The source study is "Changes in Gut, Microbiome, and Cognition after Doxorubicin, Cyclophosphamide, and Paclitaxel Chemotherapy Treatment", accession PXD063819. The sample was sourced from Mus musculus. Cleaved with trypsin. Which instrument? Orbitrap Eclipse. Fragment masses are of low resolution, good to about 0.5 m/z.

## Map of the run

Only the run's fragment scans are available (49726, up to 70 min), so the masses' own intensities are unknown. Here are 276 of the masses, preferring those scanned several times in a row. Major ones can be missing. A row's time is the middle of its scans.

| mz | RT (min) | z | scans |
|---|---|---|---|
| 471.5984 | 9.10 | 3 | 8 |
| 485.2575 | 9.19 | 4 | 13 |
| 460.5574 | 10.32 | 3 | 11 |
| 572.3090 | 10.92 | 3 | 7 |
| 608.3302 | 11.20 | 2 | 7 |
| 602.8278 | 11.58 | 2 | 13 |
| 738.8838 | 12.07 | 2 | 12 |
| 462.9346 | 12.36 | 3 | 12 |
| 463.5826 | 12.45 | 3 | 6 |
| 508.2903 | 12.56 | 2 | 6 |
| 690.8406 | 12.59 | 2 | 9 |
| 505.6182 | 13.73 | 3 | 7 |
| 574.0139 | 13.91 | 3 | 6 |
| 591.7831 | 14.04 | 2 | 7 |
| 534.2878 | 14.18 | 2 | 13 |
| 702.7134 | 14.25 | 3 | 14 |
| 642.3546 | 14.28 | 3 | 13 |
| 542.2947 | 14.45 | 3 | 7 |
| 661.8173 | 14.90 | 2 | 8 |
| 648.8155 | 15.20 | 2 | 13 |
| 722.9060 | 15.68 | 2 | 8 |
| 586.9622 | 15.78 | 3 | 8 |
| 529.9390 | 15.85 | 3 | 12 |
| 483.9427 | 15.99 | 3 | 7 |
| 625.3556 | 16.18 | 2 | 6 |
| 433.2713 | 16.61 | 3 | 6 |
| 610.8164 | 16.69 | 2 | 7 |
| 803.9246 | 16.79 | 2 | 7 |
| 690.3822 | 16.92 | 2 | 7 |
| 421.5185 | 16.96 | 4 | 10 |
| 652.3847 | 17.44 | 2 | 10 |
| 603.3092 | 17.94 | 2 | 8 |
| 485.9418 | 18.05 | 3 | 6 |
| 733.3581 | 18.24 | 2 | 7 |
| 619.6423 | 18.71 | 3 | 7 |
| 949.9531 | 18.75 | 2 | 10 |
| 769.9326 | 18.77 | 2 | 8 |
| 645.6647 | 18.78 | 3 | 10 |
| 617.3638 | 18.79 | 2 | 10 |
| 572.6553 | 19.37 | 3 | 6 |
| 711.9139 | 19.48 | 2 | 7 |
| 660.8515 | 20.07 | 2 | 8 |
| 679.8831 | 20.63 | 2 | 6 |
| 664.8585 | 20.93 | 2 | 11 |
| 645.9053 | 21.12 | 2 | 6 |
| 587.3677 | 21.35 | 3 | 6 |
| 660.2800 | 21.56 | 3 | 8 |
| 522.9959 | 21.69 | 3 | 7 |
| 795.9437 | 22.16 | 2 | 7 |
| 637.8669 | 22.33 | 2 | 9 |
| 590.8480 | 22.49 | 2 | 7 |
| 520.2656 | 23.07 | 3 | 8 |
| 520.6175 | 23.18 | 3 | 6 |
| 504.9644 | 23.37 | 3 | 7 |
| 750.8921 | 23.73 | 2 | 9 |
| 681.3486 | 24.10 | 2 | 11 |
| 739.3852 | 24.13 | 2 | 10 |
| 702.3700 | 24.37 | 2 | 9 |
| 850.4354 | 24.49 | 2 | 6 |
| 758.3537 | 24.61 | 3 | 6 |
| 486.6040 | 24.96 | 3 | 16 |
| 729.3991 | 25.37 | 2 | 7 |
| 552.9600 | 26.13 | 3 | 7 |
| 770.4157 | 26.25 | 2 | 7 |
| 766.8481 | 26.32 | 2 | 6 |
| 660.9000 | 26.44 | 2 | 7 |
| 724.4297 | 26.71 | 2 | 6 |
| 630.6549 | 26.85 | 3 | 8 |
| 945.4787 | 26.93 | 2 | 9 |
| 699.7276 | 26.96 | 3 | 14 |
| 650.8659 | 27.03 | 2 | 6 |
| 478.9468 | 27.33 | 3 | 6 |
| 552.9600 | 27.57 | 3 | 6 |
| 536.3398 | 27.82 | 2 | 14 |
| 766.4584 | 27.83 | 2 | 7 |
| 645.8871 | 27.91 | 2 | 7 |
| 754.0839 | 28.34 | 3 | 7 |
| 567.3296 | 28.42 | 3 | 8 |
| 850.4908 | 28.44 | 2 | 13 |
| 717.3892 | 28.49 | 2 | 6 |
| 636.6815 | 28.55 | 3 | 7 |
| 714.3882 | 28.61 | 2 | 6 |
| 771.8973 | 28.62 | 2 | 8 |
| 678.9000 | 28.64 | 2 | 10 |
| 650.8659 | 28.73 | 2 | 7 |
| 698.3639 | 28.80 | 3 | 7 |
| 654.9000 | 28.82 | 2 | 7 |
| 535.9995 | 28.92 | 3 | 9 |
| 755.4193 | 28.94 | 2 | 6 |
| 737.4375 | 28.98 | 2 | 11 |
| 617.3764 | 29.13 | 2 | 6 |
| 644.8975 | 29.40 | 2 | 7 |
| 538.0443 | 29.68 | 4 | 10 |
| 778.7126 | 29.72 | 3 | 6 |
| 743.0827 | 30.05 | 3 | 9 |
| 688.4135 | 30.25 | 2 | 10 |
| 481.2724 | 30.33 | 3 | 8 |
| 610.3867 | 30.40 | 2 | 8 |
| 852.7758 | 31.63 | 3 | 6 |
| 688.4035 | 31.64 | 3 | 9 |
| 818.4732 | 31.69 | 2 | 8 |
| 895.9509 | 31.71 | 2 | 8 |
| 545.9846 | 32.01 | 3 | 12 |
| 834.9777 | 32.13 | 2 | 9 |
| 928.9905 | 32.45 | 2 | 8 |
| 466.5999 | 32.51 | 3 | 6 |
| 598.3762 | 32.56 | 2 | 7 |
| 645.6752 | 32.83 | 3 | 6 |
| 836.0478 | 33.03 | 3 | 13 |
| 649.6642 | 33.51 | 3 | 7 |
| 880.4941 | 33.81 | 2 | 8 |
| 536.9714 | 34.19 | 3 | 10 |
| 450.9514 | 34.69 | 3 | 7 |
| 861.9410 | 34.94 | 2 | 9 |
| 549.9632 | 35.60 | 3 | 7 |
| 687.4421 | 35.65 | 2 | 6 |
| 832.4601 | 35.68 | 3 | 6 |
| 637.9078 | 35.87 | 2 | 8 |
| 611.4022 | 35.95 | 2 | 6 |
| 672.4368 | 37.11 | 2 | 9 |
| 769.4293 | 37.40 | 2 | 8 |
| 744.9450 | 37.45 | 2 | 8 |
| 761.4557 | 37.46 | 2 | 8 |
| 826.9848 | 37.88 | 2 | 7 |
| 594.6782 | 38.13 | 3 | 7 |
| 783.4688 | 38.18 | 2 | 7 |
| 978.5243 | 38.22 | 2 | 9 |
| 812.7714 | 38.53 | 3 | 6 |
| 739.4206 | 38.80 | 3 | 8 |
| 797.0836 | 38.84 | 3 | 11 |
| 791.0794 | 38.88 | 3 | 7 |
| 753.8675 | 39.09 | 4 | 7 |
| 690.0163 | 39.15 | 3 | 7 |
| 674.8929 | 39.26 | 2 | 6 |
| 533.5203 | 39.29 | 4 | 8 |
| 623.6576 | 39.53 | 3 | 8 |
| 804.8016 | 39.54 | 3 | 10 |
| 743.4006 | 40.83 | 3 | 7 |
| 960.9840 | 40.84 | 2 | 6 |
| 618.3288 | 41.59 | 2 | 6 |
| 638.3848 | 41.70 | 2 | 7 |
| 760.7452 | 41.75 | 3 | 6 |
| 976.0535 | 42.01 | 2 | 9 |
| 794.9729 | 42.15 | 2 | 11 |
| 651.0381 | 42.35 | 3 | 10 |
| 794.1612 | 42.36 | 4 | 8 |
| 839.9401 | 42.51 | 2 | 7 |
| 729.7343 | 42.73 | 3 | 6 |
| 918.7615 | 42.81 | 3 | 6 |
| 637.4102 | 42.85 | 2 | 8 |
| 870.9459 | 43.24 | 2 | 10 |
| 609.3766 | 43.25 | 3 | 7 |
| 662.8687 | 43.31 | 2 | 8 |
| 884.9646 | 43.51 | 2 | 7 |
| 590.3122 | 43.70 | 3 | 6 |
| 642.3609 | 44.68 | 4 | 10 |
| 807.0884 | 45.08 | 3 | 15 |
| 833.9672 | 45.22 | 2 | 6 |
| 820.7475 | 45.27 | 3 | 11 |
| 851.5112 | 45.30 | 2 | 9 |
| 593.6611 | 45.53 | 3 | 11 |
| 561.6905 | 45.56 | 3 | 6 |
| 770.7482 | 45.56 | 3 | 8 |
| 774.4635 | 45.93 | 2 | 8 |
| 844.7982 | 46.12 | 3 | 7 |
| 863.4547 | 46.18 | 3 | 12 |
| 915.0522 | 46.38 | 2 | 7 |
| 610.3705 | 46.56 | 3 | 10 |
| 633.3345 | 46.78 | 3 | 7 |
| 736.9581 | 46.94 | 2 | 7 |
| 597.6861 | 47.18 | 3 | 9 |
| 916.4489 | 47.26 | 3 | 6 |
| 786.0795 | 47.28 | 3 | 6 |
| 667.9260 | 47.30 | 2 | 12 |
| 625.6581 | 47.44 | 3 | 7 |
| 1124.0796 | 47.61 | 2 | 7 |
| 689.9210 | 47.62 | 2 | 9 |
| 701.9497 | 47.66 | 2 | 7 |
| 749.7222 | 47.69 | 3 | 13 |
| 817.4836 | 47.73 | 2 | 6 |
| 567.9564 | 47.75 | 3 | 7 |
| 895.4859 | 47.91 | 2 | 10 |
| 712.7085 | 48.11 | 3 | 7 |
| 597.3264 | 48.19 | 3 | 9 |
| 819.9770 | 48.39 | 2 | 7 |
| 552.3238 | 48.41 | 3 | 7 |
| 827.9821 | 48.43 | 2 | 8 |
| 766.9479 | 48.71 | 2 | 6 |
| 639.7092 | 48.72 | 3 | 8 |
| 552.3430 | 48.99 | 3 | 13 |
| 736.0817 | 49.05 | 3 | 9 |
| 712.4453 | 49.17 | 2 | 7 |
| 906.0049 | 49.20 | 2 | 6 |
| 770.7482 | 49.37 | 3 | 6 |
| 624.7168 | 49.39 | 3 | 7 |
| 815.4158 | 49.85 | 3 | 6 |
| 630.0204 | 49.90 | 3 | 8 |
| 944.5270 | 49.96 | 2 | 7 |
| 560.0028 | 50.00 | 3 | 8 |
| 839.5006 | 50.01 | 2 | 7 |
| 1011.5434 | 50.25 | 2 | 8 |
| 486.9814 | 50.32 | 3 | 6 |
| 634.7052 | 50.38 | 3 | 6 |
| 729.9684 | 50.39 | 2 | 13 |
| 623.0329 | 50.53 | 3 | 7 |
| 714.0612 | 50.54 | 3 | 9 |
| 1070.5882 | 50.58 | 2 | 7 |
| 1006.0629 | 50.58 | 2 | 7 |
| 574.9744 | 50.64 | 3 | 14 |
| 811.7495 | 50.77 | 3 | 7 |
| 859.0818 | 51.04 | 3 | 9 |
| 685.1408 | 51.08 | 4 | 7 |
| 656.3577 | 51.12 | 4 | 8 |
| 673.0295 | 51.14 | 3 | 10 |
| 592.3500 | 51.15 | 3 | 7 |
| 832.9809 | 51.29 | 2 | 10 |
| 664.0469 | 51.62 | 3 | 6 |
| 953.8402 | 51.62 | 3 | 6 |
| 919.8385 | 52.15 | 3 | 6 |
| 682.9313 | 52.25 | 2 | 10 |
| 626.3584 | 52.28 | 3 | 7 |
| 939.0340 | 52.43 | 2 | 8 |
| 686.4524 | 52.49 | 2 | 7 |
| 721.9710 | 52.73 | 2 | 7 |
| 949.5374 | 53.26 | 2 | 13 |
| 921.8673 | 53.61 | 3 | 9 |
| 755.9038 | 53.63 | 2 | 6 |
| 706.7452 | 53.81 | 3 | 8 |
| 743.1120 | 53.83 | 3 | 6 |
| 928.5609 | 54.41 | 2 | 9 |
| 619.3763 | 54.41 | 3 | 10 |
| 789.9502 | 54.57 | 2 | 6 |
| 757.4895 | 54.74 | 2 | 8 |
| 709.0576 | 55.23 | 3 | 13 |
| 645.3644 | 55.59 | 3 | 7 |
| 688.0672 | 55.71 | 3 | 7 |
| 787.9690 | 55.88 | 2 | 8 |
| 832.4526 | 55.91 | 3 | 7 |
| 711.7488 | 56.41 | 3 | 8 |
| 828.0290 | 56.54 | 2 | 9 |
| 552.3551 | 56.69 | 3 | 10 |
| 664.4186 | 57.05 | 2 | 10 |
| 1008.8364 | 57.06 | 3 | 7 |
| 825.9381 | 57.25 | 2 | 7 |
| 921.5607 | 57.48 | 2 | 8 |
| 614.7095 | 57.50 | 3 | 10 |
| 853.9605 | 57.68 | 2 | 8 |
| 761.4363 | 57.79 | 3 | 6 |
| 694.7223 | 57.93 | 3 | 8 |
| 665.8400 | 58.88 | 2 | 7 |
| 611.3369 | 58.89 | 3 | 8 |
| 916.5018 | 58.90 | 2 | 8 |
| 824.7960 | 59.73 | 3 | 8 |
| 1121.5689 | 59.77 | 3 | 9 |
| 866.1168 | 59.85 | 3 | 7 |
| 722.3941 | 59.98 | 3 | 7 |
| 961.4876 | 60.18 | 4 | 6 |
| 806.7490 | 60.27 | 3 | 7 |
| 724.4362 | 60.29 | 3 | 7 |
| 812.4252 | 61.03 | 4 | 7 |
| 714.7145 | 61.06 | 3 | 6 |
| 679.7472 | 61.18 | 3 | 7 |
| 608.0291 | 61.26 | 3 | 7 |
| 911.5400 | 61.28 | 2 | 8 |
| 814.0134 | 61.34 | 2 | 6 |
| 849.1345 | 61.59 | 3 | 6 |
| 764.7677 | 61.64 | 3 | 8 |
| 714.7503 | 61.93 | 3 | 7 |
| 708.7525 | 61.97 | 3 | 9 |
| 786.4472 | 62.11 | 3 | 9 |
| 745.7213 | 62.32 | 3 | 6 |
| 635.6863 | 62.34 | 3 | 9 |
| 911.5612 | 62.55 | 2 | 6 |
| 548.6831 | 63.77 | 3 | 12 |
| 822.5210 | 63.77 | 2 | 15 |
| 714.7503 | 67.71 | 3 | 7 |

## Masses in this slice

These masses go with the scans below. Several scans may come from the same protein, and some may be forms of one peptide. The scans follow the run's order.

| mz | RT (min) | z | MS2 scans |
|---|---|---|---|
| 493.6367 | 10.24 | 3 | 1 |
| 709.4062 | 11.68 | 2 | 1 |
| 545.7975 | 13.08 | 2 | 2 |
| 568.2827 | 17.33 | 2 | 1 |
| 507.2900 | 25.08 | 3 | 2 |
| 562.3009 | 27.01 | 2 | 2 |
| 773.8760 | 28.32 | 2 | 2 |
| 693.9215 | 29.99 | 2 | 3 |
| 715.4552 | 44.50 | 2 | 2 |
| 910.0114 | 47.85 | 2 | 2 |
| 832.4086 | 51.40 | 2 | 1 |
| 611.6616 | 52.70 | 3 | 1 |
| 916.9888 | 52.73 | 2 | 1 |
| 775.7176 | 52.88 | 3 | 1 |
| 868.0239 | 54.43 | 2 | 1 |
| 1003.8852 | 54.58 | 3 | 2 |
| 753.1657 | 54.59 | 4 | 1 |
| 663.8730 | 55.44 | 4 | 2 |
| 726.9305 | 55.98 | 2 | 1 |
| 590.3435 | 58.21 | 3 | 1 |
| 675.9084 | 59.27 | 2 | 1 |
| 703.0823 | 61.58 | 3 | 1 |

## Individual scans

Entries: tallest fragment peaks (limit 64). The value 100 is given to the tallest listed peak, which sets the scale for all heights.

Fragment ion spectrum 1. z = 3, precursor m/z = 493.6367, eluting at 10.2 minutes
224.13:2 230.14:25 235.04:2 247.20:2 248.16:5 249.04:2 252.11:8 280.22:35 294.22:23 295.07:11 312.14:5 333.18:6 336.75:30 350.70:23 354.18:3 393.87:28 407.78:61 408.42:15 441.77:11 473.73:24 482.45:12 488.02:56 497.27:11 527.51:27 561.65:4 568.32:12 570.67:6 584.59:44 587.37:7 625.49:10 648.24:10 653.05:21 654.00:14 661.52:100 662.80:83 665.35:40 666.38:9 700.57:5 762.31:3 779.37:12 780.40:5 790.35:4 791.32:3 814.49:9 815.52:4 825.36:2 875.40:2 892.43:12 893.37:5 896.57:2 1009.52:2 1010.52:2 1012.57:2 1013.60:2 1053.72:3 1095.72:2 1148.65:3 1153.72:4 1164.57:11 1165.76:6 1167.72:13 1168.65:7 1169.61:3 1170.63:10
Explained peaks:
294.22  b1++ or y2-H2O
312.14  y2
333.18  y6++
350.70  b2++
407.78  b3++
488.02  precursor-H2O+++
497.27  y4
527.51  b6++
568.32  y5
584.59  b7++
587.37  b1
653.05  b8++
665.35  y6
666.38  y6 iso1
700.57  b2
779.37  y7
780.40  y7 iso1
814.49  b3
815.52  b3 iso1
875.40  y8-NH3
892.43  y8
893.37  y8 iso1
1053.72  b6
1167.72  b7
1168.65  b7 iso1
Sequence: (+229.16)-K(+229.16)LNPAANHR
Confidence: 99%
From: Glycerophosphodiester phosphodiesterase 1 (Gde1, Q9JL56)

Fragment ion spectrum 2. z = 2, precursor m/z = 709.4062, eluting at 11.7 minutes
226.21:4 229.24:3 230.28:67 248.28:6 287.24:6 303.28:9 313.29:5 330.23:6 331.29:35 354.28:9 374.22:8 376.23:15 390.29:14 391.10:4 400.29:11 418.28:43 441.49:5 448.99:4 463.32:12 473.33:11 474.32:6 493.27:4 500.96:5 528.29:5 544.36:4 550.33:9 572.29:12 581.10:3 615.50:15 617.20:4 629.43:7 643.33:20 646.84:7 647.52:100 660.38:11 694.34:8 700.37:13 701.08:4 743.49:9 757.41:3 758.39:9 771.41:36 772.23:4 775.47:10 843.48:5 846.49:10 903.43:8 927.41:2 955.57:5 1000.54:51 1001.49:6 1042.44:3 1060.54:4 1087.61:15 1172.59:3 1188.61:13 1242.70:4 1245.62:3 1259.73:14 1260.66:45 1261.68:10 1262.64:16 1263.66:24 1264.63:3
Explained peaks:
303.28  a1
331.29  b1
376.23  y1
390.29  a2
400.29  b2-H2O
418.28  b2
463.32  y2
500.96  y8++
550.33  y3
572.29  b4
629.43  y4-H2O
643.33  b5
647.52  y4
700.37  precursor-H2O++
757.41  y5-H2O
758.39  y5-NH3
771.41  b6
772.23  b6 iso1
775.47  y5
846.49  y6
903.43  y7
955.57  b8
1000.54  y8
1001.49  y8 iso1
1042.44  b9
1087.61  y9
Sequence: (+229.16)-TSPGAQPSSK(+229.16)
Confidence: 99%
From: Mucin-4 (Muc4, Q8JZM8)

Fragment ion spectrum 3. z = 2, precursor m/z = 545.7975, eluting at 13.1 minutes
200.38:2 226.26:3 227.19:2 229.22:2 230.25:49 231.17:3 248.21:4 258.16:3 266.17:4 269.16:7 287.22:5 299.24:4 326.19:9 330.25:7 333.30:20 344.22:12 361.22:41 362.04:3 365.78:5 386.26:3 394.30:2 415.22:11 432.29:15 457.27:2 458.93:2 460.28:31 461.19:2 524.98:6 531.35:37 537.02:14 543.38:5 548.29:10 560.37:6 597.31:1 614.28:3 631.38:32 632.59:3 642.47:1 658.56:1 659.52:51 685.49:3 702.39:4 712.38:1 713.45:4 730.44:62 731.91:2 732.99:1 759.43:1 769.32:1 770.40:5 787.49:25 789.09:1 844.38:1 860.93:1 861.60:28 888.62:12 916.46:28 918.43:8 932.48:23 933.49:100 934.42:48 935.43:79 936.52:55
Explained peaks:
287.22  y2-NH3
333.30  a1
344.22  y3-NH3
361.22  y3 or b1
415.22  y4-NH3
432.29  y4 or a2
460.28  b2
461.19  b2 iso1
531.35  b3
537.02  precursor-H2O++
543.38  y5-NH3
560.37  y5
614.28  y6-NH3
631.38  y6
659.52  b4
730.44  y7
770.40  b6-NH3
787.49  b6
916.46  b7
Sequence: (+229.16)-MVAQAGER
Confidence: 99%
From: Cytosolic endo-beta-N-acetylglucosaminidase (Engase, Q8BX80)

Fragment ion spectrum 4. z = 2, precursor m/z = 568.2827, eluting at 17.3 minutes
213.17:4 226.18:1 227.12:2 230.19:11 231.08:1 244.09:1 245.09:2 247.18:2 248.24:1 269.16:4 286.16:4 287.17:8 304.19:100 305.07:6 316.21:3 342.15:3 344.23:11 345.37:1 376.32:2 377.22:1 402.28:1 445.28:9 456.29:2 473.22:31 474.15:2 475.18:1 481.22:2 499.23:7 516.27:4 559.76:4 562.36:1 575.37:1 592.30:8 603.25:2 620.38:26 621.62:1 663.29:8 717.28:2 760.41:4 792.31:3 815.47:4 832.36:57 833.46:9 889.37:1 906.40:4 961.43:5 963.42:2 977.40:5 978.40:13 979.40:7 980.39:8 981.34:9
Explained peaks:
286.16  y2-H2O
287.17  y2-NH3
304.19  y2
316.21  a1
344.23  b1
445.28  a2
473.22  b2
474.15  b2 iso1
499.23  y4-NH3
516.27  y4
592.30  a3
620.38  b3
663.29  y5
717.28  b4
792.31  y6
815.47  b5-NH3
832.36  b5
833.46  b5 iso1
961.43  b6
Sequence: (+229.16)-NEFPDER
Confidence: 99%
From: Glycerophosphodiester phosphodiesterase 1 (Gde1, Q9JL56)

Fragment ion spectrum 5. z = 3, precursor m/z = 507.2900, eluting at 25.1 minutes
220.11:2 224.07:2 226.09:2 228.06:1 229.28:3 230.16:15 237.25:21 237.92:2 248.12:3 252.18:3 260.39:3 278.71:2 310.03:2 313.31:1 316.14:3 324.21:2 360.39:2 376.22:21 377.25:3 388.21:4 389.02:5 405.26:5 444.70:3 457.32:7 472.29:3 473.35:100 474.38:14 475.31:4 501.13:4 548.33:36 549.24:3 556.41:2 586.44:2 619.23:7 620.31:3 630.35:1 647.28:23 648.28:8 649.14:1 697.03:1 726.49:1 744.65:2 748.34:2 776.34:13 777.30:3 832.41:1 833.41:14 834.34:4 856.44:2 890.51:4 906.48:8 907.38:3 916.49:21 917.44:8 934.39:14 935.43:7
Explained peaks:
237.25  y2++
376.22  y1
377.25  y1 iso1
388.21  b2
473.35  y2
474.38  y2 iso1
548.33  b3
549.24  b3 iso1
586.44  y3
647.28  b4
648.28  b4 iso1
776.34  b5
777.30  b5 iso1
833.41  b6
834.34  b6 iso1
916.49  b7-H2O
917.44  b7-H2O iso1
934.39  b7
935.43  b7 iso1
Sequence: (+229.16)-GTC(+57.02)VEGTIPK(+229.16)
Confidence: 99%
From: Ubiquitin carboxyl-terminal hydrolase 7 (Usp7, Q6A4J8)

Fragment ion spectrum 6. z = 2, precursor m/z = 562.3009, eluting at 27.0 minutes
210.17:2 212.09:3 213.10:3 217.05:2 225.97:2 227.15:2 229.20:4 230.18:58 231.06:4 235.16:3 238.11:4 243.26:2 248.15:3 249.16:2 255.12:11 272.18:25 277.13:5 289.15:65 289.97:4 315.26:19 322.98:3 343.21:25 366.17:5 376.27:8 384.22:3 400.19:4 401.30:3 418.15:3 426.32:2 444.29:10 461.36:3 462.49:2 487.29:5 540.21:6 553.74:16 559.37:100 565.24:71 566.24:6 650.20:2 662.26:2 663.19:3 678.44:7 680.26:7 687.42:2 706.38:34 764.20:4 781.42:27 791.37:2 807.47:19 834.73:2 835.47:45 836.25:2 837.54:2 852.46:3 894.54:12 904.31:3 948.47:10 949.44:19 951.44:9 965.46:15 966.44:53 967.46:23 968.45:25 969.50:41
Explained peaks:
272.18  y2-NH3
289.15  y2
315.26  a1
343.21  b1
400.19  y3-H2O
418.15  y3
426.32  b2-H2O
444.29  b2
559.37  b3
565.24  y4
566.24  y4 iso1
662.26  y5-H2O
663.19  y5-NH3
678.44  a4
680.26  y5
706.38  b4
781.42  y6
807.47  a5
835.47  b5
949.44  b6
Sequence: (+229.16)-ITDFENR
Confidence: 99%
From: Ubiquitin carboxyl-terminal hydrolase 7 (Usp7, Q6A4J8)

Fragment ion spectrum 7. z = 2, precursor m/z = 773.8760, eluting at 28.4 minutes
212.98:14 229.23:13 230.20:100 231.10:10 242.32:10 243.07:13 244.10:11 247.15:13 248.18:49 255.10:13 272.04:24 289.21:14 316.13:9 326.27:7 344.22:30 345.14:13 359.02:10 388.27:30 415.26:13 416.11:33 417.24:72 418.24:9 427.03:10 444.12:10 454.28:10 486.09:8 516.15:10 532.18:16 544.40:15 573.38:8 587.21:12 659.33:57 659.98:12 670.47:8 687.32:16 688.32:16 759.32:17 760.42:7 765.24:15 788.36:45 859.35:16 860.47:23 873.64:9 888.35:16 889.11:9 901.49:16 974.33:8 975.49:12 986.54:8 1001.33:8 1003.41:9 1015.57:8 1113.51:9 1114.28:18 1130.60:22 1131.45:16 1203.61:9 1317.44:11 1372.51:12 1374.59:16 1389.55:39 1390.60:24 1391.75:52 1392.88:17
Explained peaks:
289.21  y2
388.27  a1
416.11  b1
417.24  y3
418.24  y3 iso1
532.18  y4
544.40  b2
659.33  b3
759.32  y6
788.36  b4
888.35  y7
901.49  b5
986.54  y8-NH3
1003.41  y8
1015.57  b6
1113.51  b7-NH3 or y9-H2O
1130.60  b7
1131.45  y9
1372.51  b9
Sequence: (+229.16)-WQDELNDQNR
Confidence: 99%
From: Cytosolic endo-beta-N-acetylglucosaminidase (Engase, Q8BX80)

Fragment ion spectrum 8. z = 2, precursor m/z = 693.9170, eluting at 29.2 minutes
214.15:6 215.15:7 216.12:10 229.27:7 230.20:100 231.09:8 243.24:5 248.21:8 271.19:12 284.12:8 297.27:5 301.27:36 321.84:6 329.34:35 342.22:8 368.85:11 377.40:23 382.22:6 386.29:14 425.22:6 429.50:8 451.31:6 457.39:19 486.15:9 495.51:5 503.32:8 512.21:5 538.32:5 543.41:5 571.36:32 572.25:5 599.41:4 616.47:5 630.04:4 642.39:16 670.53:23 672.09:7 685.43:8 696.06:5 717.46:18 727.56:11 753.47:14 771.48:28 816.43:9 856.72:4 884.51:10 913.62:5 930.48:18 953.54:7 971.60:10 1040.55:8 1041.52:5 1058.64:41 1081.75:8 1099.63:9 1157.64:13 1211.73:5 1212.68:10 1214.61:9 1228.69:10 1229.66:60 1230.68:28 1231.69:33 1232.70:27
Explained peaks:
271.19  y2-NH3
301.27  a1
329.34  b1
457.39  b2
503.32  y4
543.41  a3
571.36  b3
572.25  b3 iso1
599.41  y5-NH3
616.47  y5
642.39  a4
670.53  b4
717.46  y6
753.47  b5-H2O
771.48  b5
816.43  y7
884.51  b6
913.62  y8-NH3
930.48  y8
953.54  b7-H2O
971.60  b7
1040.55  y9-H2O
1058.64  y9
1081.75  b8-H2O
1099.63  b8
1212.68  b9
Sequence: (+229.16)-VQNVTISQIR
Confidence: 99%
From: Cytosolic endo-beta-N-acetylglucosaminidase (Engase, Q8BX80)

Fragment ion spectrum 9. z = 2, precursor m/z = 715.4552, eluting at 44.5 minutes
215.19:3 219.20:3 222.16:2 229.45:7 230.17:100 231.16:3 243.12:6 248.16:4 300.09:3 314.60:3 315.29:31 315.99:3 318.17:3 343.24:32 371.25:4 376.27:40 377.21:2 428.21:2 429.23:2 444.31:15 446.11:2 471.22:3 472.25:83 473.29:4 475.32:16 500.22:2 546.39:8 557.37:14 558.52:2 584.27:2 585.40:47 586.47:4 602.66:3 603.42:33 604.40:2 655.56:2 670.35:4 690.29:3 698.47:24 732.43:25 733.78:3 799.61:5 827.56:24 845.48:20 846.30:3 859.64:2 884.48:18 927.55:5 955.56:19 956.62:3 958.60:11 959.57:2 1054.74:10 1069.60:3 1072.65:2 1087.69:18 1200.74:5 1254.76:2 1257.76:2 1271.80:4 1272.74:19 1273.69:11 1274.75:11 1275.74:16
Explained peaks:
315.29  a1
343.24  b1
376.27  y1
377.21  y1 iso1
444.31  a2
472.25  b2
473.29  b2 iso1
475.32  y2
546.39  y3
557.37  a3
585.40  b3
603.42  y4
604.40  y4 iso1
698.47  b4
732.43  y5
827.56  b5 or y6-H2O
845.48  y6
846.30  y6 iso1
884.48  b6
927.55  a7
955.56  b7
956.62  b7 iso1
958.60  y7
959.57  y7 iso1
1054.74  b8
1069.60  y8-H2O
1087.69  y8
Sequence: (+229.16)-IEIIEGAVK(+229.16)
Confidence: 99%
From: Transmembrane protein 45B (Tmem45b, Q8VCZ2)

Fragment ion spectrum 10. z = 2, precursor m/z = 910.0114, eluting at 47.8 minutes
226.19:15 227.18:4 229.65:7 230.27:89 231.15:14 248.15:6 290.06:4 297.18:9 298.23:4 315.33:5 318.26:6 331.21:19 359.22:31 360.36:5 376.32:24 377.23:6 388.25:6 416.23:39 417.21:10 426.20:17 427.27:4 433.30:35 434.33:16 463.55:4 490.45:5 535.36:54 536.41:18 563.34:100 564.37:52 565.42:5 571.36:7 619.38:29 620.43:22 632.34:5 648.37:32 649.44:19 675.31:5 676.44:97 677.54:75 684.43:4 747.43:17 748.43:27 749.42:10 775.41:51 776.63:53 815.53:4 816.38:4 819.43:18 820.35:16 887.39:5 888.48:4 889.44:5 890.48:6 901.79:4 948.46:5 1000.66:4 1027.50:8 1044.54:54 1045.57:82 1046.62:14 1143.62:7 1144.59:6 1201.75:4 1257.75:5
Explained peaks:
331.21  a1
359.22  b1
360.36  b1 iso1
376.32  y1
377.23  y1 iso1
388.25  a2
416.23  b2
417.21  b2 iso1
433.30  y2
535.36  a3
563.34  b3
619.38  y3
648.37  a4
676.44  b4
747.43  a5
748.43  y4
749.42  y4 iso1
775.41  b5
819.43  y5
1000.66  b7
1027.50  y7-NH3
1044.54  y7
1143.62  y8
1144.59  y8 iso1
Sequence: (+229.16)-EGFLVPQAEWGK(+229.16)
Confidence: 99%
From: Cytosolic endo-beta-N-acetylglucosaminidase (Engase, Q8BX80)

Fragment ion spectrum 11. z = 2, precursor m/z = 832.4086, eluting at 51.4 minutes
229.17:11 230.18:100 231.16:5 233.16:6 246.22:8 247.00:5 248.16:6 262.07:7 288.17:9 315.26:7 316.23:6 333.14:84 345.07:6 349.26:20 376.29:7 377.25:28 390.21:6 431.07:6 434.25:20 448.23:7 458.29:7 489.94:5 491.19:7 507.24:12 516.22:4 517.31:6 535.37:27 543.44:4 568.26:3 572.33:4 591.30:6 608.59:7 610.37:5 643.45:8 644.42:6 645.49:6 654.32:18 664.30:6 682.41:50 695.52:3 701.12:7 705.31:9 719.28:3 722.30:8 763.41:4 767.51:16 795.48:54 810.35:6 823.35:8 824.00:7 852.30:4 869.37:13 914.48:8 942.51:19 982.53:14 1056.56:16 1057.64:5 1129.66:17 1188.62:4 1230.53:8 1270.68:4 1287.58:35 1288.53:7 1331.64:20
Explained peaks:
229.17  y2-NH3
246.22  y2
315.26  y3-H2O
333.14  y3
349.26  a1
377.25  b1
434.25  b2
448.23  y4
507.24  a3
517.31  b3-H2O
535.37  b3
591.30  y5-NH3
654.32  a4
664.30  b4-H2O
682.41  b4
705.31  y6-NH3
722.30  y6
767.51  a5
795.48  b5
823.35  precursor-H2O++
852.30  y7-NH3
869.37  y7
942.51  b6
982.53  y8
1056.56  b7
1057.64  b7 iso1
1129.66  y9
1188.62  a8
1230.53  y10
1287.58  y11
1288.53  y11 iso1
1331.64  b9
Sequence: (+229.16)-FGTFLFNC(+57.02)DSAR
Confidence: 99%
From: Myotubularin (Mtm1, Q9Z2C5)

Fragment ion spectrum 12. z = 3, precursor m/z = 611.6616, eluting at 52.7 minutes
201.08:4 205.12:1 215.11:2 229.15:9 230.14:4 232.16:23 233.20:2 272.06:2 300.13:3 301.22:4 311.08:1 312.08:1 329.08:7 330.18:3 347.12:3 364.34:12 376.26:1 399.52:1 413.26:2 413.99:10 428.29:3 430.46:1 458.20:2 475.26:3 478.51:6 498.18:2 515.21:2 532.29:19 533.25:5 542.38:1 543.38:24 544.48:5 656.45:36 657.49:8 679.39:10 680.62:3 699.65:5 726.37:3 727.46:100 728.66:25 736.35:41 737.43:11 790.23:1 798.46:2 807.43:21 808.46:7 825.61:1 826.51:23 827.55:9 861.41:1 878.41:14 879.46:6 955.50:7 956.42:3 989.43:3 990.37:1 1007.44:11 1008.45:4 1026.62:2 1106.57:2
Explained peaks:
232.16  y2
301.22  a1
347.12  y3
364.34  b5++
413.99  b6++
428.29  b2
458.20  y4-NH3
475.26  y4
532.29  y5
533.25  y5 iso1
543.38  b3
544.48  b3 iso1
656.45  b4
657.49  b4 iso1
679.39  y6
727.46  b5
736.35  y7
737.43  y7 iso1
807.43  y8
826.51  b6
827.55  b6 iso1
878.41  y9
879.46  y9 iso1
955.50  b7
956.42  b7 iso1
989.43  y10-H2O
990.37  y10-H2O iso1
1007.44  y10
1008.45  y10 iso1
1026.62  b8
1106.57  y11
Sequence: (+229.16)-VVDLAVEAAGFGQDGR
Confidence: 99%
From: Cytosolic endo-beta-N-acetylglucosaminidase (Engase, Q8BX80)

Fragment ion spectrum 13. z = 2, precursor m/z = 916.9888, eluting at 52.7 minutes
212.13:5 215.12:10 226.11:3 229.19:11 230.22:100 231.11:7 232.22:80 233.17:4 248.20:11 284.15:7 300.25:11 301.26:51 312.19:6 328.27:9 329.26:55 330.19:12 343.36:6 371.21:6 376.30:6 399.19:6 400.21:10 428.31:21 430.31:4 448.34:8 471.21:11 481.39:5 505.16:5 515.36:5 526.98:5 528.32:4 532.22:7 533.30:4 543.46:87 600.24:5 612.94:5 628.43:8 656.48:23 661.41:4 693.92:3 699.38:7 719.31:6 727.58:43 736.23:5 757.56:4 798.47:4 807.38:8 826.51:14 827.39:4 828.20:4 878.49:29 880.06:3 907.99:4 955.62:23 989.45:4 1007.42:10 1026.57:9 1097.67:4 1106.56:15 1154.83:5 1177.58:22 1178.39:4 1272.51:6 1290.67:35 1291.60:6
Same neutral mass as scan 12, in a different charge state and at about the same time. Shared peaks include scan 12's b8, y2, y5, y7, y8, y9, y10 and y11.
Explained peaks:
215.12  y2-NH3
232.22  y2
301.26  a1
329.26  b1
400.21  a2
428.31  b2
515.36  a3
532.22  y5
543.46  b3
628.43  a4
656.48  b4
661.41  y6-H2O
719.31  y7-NH3
727.58  b5
736.23  y7
798.47  a6
807.38  y8
826.51  b6
827.39  b6 iso1
878.49  y9
907.99  precursor-H2O++
955.62  b7
989.45  y10-H2O
1007.42  y10
1026.57  b8
1097.67  b9
1106.56  y11
1154.83  b10
1177.58  y12
1178.39  y12 iso1
1290.67  y13
1291.60  y13 iso1
Sequence: (+229.16)-VVDLAVEAAGFGQDGR
Confidence: 99%
From: Cytosolic endo-beta-N-acetylglucosaminidase (Engase, Q8BX80)

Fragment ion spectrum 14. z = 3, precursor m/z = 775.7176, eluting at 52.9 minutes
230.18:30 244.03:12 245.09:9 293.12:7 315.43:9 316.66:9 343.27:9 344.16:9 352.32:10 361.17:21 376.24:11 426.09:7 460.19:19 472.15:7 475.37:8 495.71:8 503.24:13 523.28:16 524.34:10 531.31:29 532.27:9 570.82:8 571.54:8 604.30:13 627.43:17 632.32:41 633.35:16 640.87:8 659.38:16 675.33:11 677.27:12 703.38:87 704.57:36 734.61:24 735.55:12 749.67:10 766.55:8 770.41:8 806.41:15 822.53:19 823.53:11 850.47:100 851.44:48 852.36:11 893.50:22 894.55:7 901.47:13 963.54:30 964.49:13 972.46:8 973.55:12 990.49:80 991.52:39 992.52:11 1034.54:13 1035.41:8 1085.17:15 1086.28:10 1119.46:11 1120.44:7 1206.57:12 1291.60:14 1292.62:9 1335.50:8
Explained peaks:
343.27  b1
352.32  b4++
361.17  y3
460.19  y4
475.37  a2
495.71  y9++
503.24  b2
531.31  y5
532.27  y5 iso1
604.30  a3 or b9++
632.32  b3
633.35  b3 iso1
659.38  y6
675.33  a4
703.38  b4
704.57  b4 iso1
806.41  y7
850.47  b5
851.44  b5 iso1
893.50  y8
894.55  y8 iso1
963.54  b6
964.49  b6 iso1
972.46  y9-H2O
990.49  y9
991.52  y9 iso1
1034.54  b7
1035.41  b7 iso1
1119.46  y10
1120.44  y10 iso1
1206.57  b9
1291.60  y12
1292.62  y12 iso1
1335.50  b10
Sequence: (+229.16)-LC(+57.02)EAFLAGDEPSFQAVADR
Confidence: 99%
From: Cytosolic endo-beta-N-acetylglucosaminidase (Engase, Q8BX80)

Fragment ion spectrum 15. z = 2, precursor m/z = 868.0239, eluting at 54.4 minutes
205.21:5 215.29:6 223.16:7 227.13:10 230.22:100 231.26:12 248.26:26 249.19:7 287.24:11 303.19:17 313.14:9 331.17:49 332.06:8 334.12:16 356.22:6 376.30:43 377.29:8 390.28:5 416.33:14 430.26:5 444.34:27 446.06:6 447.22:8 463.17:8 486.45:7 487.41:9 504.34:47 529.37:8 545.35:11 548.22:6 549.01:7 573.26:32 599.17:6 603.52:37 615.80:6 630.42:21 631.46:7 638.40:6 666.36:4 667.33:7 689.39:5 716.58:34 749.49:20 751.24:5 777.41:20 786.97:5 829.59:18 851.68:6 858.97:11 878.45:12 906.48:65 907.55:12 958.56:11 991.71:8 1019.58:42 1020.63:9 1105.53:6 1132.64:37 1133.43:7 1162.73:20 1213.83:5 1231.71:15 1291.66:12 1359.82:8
Explained peaks:
303.19  a1
331.17  b1
376.30  y1
377.29  y1 iso1
416.33  a2
444.34  b2
486.45  y2-H2O
487.41  y2-NH3
504.34  y2
545.35  a3
573.26  b3
603.52  y3
630.42  b4
631.46  b4 iso1
716.58  y4
749.49  a5
777.41  b5
829.59  y5
858.97  precursor-H2O++
878.45  a6
906.48  b6
907.55  b6 iso1
958.56  y6
1019.58  b7
1020.63  b7 iso1
1132.64  b8
1162.73  y8
1213.83  b9-H2O
1231.71  b9
1291.66  y9
1359.82  b10
Sequence: (+229.16)-TIEGFEILVQK(+229.16)
Confidence: 99%
From: Myotubularin (Mtm1, Q9Z2C5)

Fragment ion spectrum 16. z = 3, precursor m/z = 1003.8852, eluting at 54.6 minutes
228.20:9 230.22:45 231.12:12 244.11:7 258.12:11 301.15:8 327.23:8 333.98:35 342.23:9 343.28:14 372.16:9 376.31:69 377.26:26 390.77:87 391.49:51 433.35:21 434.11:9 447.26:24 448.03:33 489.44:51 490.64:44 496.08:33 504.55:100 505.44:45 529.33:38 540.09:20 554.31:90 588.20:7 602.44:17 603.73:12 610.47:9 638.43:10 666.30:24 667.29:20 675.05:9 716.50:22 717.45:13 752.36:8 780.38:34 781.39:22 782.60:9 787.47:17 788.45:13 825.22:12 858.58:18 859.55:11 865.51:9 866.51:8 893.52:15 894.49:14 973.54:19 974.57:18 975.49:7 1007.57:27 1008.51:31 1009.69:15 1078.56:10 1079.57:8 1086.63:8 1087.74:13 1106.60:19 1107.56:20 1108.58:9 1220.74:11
Explained peaks:
333.98  b4++
343.28  b1
376.31  y1
390.77  b5++
447.26  b6++
489.44  y2
504.55  b7++
529.33  b3
554.31  b8++
602.44  y3
610.47  b9++
638.43  a4
666.30  b4
675.05  b10++
716.50  y4
717.45  y4 iso1
780.38  b5
781.39  b5 iso1
787.47  y5
825.22  b13++
858.58  y6
859.55  y6 iso1
865.51  a6
893.52  b6
973.54  y7
1007.57  b7
1086.63  y8
1106.60  b8
Sequence: (+229.16)-LGEHNINVLEGNEQFIDAANIIK(+229.16)
Confidence: 99%
From: trypsin (Try10, Q792Z1)

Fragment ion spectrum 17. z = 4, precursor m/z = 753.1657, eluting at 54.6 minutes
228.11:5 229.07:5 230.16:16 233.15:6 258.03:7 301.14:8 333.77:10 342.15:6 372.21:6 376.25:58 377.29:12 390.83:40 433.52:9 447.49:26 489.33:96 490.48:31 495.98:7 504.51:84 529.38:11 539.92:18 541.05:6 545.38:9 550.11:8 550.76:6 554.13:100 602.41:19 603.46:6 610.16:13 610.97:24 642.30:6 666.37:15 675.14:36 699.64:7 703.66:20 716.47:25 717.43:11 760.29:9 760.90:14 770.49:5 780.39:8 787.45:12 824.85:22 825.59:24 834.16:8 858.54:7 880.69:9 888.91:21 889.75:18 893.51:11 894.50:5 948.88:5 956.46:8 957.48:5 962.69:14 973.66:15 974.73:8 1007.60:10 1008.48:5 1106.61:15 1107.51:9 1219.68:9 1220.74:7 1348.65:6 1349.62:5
Same neutral mass as scan 16, at another charge and at about the same time. The peaks in common include that scan's b13++, y1, y2, y3, y4, y5, y6 and y7.
Explained peaks:
333.77  b4++
372.21  a2
376.25  y1
377.29  y1 iso1
390.83  b5++
447.49  b6++
489.33  y2
490.48  y2 iso1
504.51  b7++
529.38  b3
554.13  b8++
602.41  y3
603.46  y3 iso1
666.37  b4
675.14  b10++
703.66  b11++
716.47  y4
717.43  y4 iso1
760.90  b12++
770.49  y5-NH3
780.39  b5
787.45  y5
824.85  b13++
858.54  y6
888.91  b14++
893.51  b6
894.50  b6 iso1
956.46  y7-NH3
957.48  y7-NH3 iso1
962.69  b15++
973.66  y7
974.73  y7 iso1
1007.60  b7
1008.48  b7 iso1
1106.61  b8
1107.51  b8 iso1
1219.68  b9
1220.74  b9 iso1
1348.65  b10
1349.62  b10 iso1
Sequence: (+229.16)-LGEHNINVLEGNEQFIDAANIIK(+229.16)
Confidence: 99%
From: trypsin (Try10, Q792Z1)

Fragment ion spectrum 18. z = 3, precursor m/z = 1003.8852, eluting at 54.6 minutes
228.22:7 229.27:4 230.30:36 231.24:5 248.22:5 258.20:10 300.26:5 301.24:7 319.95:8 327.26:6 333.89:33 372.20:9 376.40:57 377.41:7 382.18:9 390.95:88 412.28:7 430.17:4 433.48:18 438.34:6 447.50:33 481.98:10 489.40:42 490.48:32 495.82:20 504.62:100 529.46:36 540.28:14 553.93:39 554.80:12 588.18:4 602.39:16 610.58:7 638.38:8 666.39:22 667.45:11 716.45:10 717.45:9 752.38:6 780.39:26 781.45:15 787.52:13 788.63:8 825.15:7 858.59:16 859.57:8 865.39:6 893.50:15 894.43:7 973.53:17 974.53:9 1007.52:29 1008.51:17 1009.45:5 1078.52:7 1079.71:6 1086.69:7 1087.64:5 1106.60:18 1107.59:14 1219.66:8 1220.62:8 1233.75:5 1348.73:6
Same precursor as scan 16 and at about the same time. Recurring here: scan 16's y1, y2, y3, y4, y5, y6, y7 and y8.
Explained peaks:
333.89  b4++
372.20  a2
376.40  y1
377.41  y1 iso1
390.95  b5++
447.50  b6++
489.40  y2
504.62  b7++
529.46  b3
553.93  b8++
602.39  y3
610.58  b9++
638.38  a4
666.39  b4
667.45  b4 iso1
716.45  y4
780.39  b5
781.45  b5 iso1
787.52  y5
788.63  y5 iso1
825.15  b13++
858.59  y6
859.57  y6 iso1
893.50  b6
894.43  b6 iso1
973.53  y7
974.53  y7 iso1
1007.52  b7
1008.51  b7 iso1
1086.69  y8
1087.64  y8 iso1
1106.60  b8
1107.59  b8 iso1
1219.66  b9
1233.75  y9
1348.73  b10
Sequence: (+229.16)-LGEHNINVLEGNEQFIDAANIIK(+229.16)
Confidence: 99%
From: trypsin (Try10, Q792Z1)

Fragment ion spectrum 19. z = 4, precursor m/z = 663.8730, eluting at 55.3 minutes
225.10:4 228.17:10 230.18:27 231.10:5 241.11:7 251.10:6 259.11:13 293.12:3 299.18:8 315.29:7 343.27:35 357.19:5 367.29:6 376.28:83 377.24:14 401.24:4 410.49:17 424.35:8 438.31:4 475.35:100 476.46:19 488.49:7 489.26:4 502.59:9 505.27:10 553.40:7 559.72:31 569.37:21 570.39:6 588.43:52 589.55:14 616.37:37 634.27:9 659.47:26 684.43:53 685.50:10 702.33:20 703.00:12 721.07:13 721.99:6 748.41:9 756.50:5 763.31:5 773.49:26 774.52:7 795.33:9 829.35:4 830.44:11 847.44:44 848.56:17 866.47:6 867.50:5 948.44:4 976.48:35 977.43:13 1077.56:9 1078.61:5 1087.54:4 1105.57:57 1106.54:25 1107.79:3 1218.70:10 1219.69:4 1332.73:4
Explained peaks:
293.12  b3++
367.29  b1
376.28  y1
377.24  y1 iso1
424.35  y5++
438.31  b2
502.59  b7++
505.27  y2
559.72  b8++
634.27  y3
659.47  precursor-H2O++++
703.00  y10-H2O++
721.07  b11++
748.41  y4
795.33  b5
830.44  y5-NH3 or b13++
847.44  y5
848.56  y5 iso1
866.47  b6
Sequence: (+229.16)-HAFPLAHNLPLFAFVNEEK(+229.16)
Confidence: 99%
From: Myotubularin (Mtm1, Q9Z2C5)

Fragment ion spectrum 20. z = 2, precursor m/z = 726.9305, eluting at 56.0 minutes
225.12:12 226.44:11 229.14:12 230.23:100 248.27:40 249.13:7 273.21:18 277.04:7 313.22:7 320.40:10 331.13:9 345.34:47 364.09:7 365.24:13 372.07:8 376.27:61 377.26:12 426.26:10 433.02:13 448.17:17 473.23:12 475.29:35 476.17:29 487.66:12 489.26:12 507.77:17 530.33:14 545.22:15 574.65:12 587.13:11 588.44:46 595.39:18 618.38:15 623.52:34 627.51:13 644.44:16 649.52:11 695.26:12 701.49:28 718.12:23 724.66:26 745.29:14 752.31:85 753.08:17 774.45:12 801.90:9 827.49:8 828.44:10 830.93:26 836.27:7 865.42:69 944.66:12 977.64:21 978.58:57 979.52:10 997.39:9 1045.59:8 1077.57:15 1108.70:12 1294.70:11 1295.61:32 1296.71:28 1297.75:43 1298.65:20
Explained peaks:
345.34  b1
376.27  y1
377.26  y1 iso1
448.17  a2
475.29  y2
489.26  y6++
588.44  y3
595.39  a3
623.52  b3
701.49  y4
718.12  precursor-H2O++
752.31  b4
865.42  b5
977.64  y6
978.58  b6
979.52  b6 iso1
1077.57  b7
1108.70  y7
Sequence: (+229.16)-DMFEILVK(+229.16)
Confidence: 99%
From: Myotubularin (Mtm1, Q9Z2C5)

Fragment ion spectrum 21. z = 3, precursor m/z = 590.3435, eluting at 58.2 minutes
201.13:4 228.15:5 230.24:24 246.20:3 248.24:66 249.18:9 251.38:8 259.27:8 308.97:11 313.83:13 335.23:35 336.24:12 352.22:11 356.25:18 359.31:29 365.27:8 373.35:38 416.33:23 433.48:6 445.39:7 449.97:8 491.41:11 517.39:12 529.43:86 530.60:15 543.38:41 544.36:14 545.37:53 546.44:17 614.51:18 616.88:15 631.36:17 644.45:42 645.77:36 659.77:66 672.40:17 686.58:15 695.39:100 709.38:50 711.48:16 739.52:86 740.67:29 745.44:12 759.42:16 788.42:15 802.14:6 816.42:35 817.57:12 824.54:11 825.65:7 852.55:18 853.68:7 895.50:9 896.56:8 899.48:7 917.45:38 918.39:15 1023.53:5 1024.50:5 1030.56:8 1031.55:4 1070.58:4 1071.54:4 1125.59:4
Explained peaks:
259.27  y2-NH3
313.83  b3++
356.25  y3-NH3
373.35  y3
416.33  b1
529.43  b2
530.60  b2 iso1
543.38  y5
544.36  y5 iso1
672.40  y6
711.48  a4
739.52  b4
740.67  b4 iso1
759.42  y7
816.42  y8
817.57  y8 iso1
852.55  b5
853.68  b5 iso1
899.48  y9-H2O
917.45  y9
918.39  y9 iso1
1030.56  y10
1031.55  y10 iso1
1125.59  y11-H2O
Sequence: (+229.16)-WLPLITGSEGLPTR
Confidence: 99%
From: Cytosolic endo-beta-N-acetylglucosaminidase (Engase, Q8BX80)

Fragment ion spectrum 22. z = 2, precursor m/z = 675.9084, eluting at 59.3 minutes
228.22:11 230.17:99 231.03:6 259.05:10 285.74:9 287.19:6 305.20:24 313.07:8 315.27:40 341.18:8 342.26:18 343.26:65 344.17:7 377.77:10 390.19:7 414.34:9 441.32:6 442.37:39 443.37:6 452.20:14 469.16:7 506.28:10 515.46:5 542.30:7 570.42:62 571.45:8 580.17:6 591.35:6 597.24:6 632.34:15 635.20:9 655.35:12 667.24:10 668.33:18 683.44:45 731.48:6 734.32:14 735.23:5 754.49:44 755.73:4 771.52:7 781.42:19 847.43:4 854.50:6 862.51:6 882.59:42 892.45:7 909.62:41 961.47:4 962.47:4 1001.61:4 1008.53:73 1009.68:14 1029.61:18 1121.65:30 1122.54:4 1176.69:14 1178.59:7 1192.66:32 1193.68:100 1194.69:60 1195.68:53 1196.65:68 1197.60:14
Explained peaks:
305.20  y2-NH3
315.27  a1
343.26  b1
414.34  a2
442.37  b2
443.37  b2 iso1
452.20  y3-NH3
469.16  y3
542.30  a3
570.42  b3
571.45  b3 iso1
597.24  y4
668.33  y5
683.44  b4
754.49  b5
781.42  y6
854.50  a6
882.59  b6
892.45  y7-NH3
909.62  y7
1001.61  a7
1008.53  y8
1009.68  y8 iso1
1029.61  b7
1176.69  b8
Sequence: (+229.16)-LVQIAQFFR
Confidence: 99%
From: Cytosolic endo-beta-N-acetylglucosaminidase (Engase, Q8BX80)

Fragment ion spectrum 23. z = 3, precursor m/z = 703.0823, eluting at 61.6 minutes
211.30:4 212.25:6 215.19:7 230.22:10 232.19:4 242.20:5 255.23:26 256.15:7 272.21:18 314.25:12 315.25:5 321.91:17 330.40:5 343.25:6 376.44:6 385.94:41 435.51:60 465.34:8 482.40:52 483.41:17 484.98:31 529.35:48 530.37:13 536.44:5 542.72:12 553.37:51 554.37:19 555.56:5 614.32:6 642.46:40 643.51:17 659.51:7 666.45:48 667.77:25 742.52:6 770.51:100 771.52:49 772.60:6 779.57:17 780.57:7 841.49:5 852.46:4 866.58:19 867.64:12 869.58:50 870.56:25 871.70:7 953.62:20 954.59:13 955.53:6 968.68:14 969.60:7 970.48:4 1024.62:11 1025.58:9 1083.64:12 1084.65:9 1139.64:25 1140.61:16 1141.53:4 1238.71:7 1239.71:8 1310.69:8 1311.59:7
Explained peaks:
255.23  y2-NH3
272.21  y2
321.91  b4++
343.25  b1
385.94  b5++
435.51  b6++
465.34  y4-NH3
482.40  y4
483.41  y4 iso1
484.98  b7++
529.35  b3
530.37  b3 iso1
536.44  y5-NH3
553.37  y5
554.37  y5 iso1
642.46  b4
643.51  b4 iso1
666.45  y6
742.52  a5
770.51  b5
771.52  b5 iso1
779.57  y7
780.57  y7 iso1
852.46  b6-NH3
866.58  y8
867.64  y8 iso1
869.58  b6
870.56  b6 iso1
953.62  y9
954.59  y9 iso1
968.68  b7
969.60  b7 iso1
1024.62  y10
1083.64  b8
1084.65  b8 iso1
1139.64  y11
1140.61  y11 iso1
1238.71  y12
1310.69  b11-H2O
1311.59  b11-H2O iso1
Sequence: (+229.16)-LGEIQVVDASSLLAPLPR
Confidence: 99%
From: Cytosolic endo-beta-N-acetylglucosaminidase (Engase, Q8BX80)

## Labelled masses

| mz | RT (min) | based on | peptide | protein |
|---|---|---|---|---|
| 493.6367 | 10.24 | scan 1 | (+229.16)-K(+229.16)LNPAANHR | Gde1 |
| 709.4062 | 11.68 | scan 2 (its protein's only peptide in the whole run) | (+229.16)-TSPGAQPSSK(+229.16) | Muc4 (rests on one peptide) |
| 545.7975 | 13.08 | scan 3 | (+229.16)-MVAQAGER | Engase |
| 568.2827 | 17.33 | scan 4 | (+229.16)-NEFPDER | Gde1 |
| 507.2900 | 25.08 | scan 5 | (+229.16)-GTC(+57.02)VEGTIPK(+229.16) | Usp7 |
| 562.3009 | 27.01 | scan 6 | (+229.16)-ITDFENR | Usp7 |
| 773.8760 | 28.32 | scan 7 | (+229.16)-WQDELNDQNR | Engase |
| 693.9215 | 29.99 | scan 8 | (+229.16)-VQNVTISQIR | Engase |
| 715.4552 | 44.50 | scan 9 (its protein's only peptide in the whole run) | (+229.16)-IEIIEGAVK(+229.16) | Tmem45b (rests on one peptide) |
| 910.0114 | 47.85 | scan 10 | (+229.16)-EGFLVPQAEWGK(+229.16) | Engase |
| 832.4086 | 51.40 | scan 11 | (+229.16)-FGTFLFNC(+57.02)DSAR | Mtm1 |
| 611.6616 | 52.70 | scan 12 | (+229.16)-VVDLAVEAAGFGQDGR | Engase |
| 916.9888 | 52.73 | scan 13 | (+229.16)-VVDLAVEAAGFGQDGR | Engase |
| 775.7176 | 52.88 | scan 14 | (+229.16)-LC(+57.02)EAFLAGDEPSFQAVADR | Engase |
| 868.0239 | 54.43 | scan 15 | (+229.16)-TIEGFEILVQK(+229.16) | Mtm1 |
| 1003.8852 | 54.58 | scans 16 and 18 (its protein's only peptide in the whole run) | (+229.16)-LGEHNINVLEGNEQFIDAANIIK(+229.16) | Try10 (rests on one peptide) |
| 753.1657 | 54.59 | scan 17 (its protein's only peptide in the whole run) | (+229.16)-LGEHNINVLEGNEQFIDAANIIK(+229.16) | Try10 (rests on one peptide) |
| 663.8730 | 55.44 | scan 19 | (+229.16)-HAFPLAHNLPLFAFVNEEK(+229.16) | Mtm1 |
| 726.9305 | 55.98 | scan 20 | (+229.16)-DMFEILVK(+229.16) | Mtm1 |
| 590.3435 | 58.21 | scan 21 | (+229.16)-WLPLITGSEGLPTR | Engase |
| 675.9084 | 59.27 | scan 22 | (+229.16)-LVQIAQFFR | Engase |
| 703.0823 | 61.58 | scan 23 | (+229.16)-LGEIQVVDASSLLAPLPR | Engase |

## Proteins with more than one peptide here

- Scans 1 and 4: 2 peptides of Glycerophosphodiester phosphodiesterase 1 (Gde1, Q9JL56). These scans cover residues 136-144 and 147-153 of its 331 residues.
- Scans 3, 7, 8, 10, 12, 13, 14, 21, 22 and 23: 9 peptides of Cytosolic endo-beta-N-acetylglucosaminidase (Engase, Q8BX80). These scans cover residues 193-220, 274-283, 306-313, 592-633, 688-703 and 714-725 of its 734 residues.
- Scans 5 and 6: 2 peptides of Ubiquitin carboxyl-terminal hydrolase 7 (Usp7, Q6A4J8). These scans cover residues 314-323 and 886-892 of its 1103 residues.
- Scans 11, 15, 19 and 20: 4 peptides of Myotubularin (Mtm1, Q9Z2C5). These scans cover residues 132-158, 399-409 and 475-486 of its 603 residues.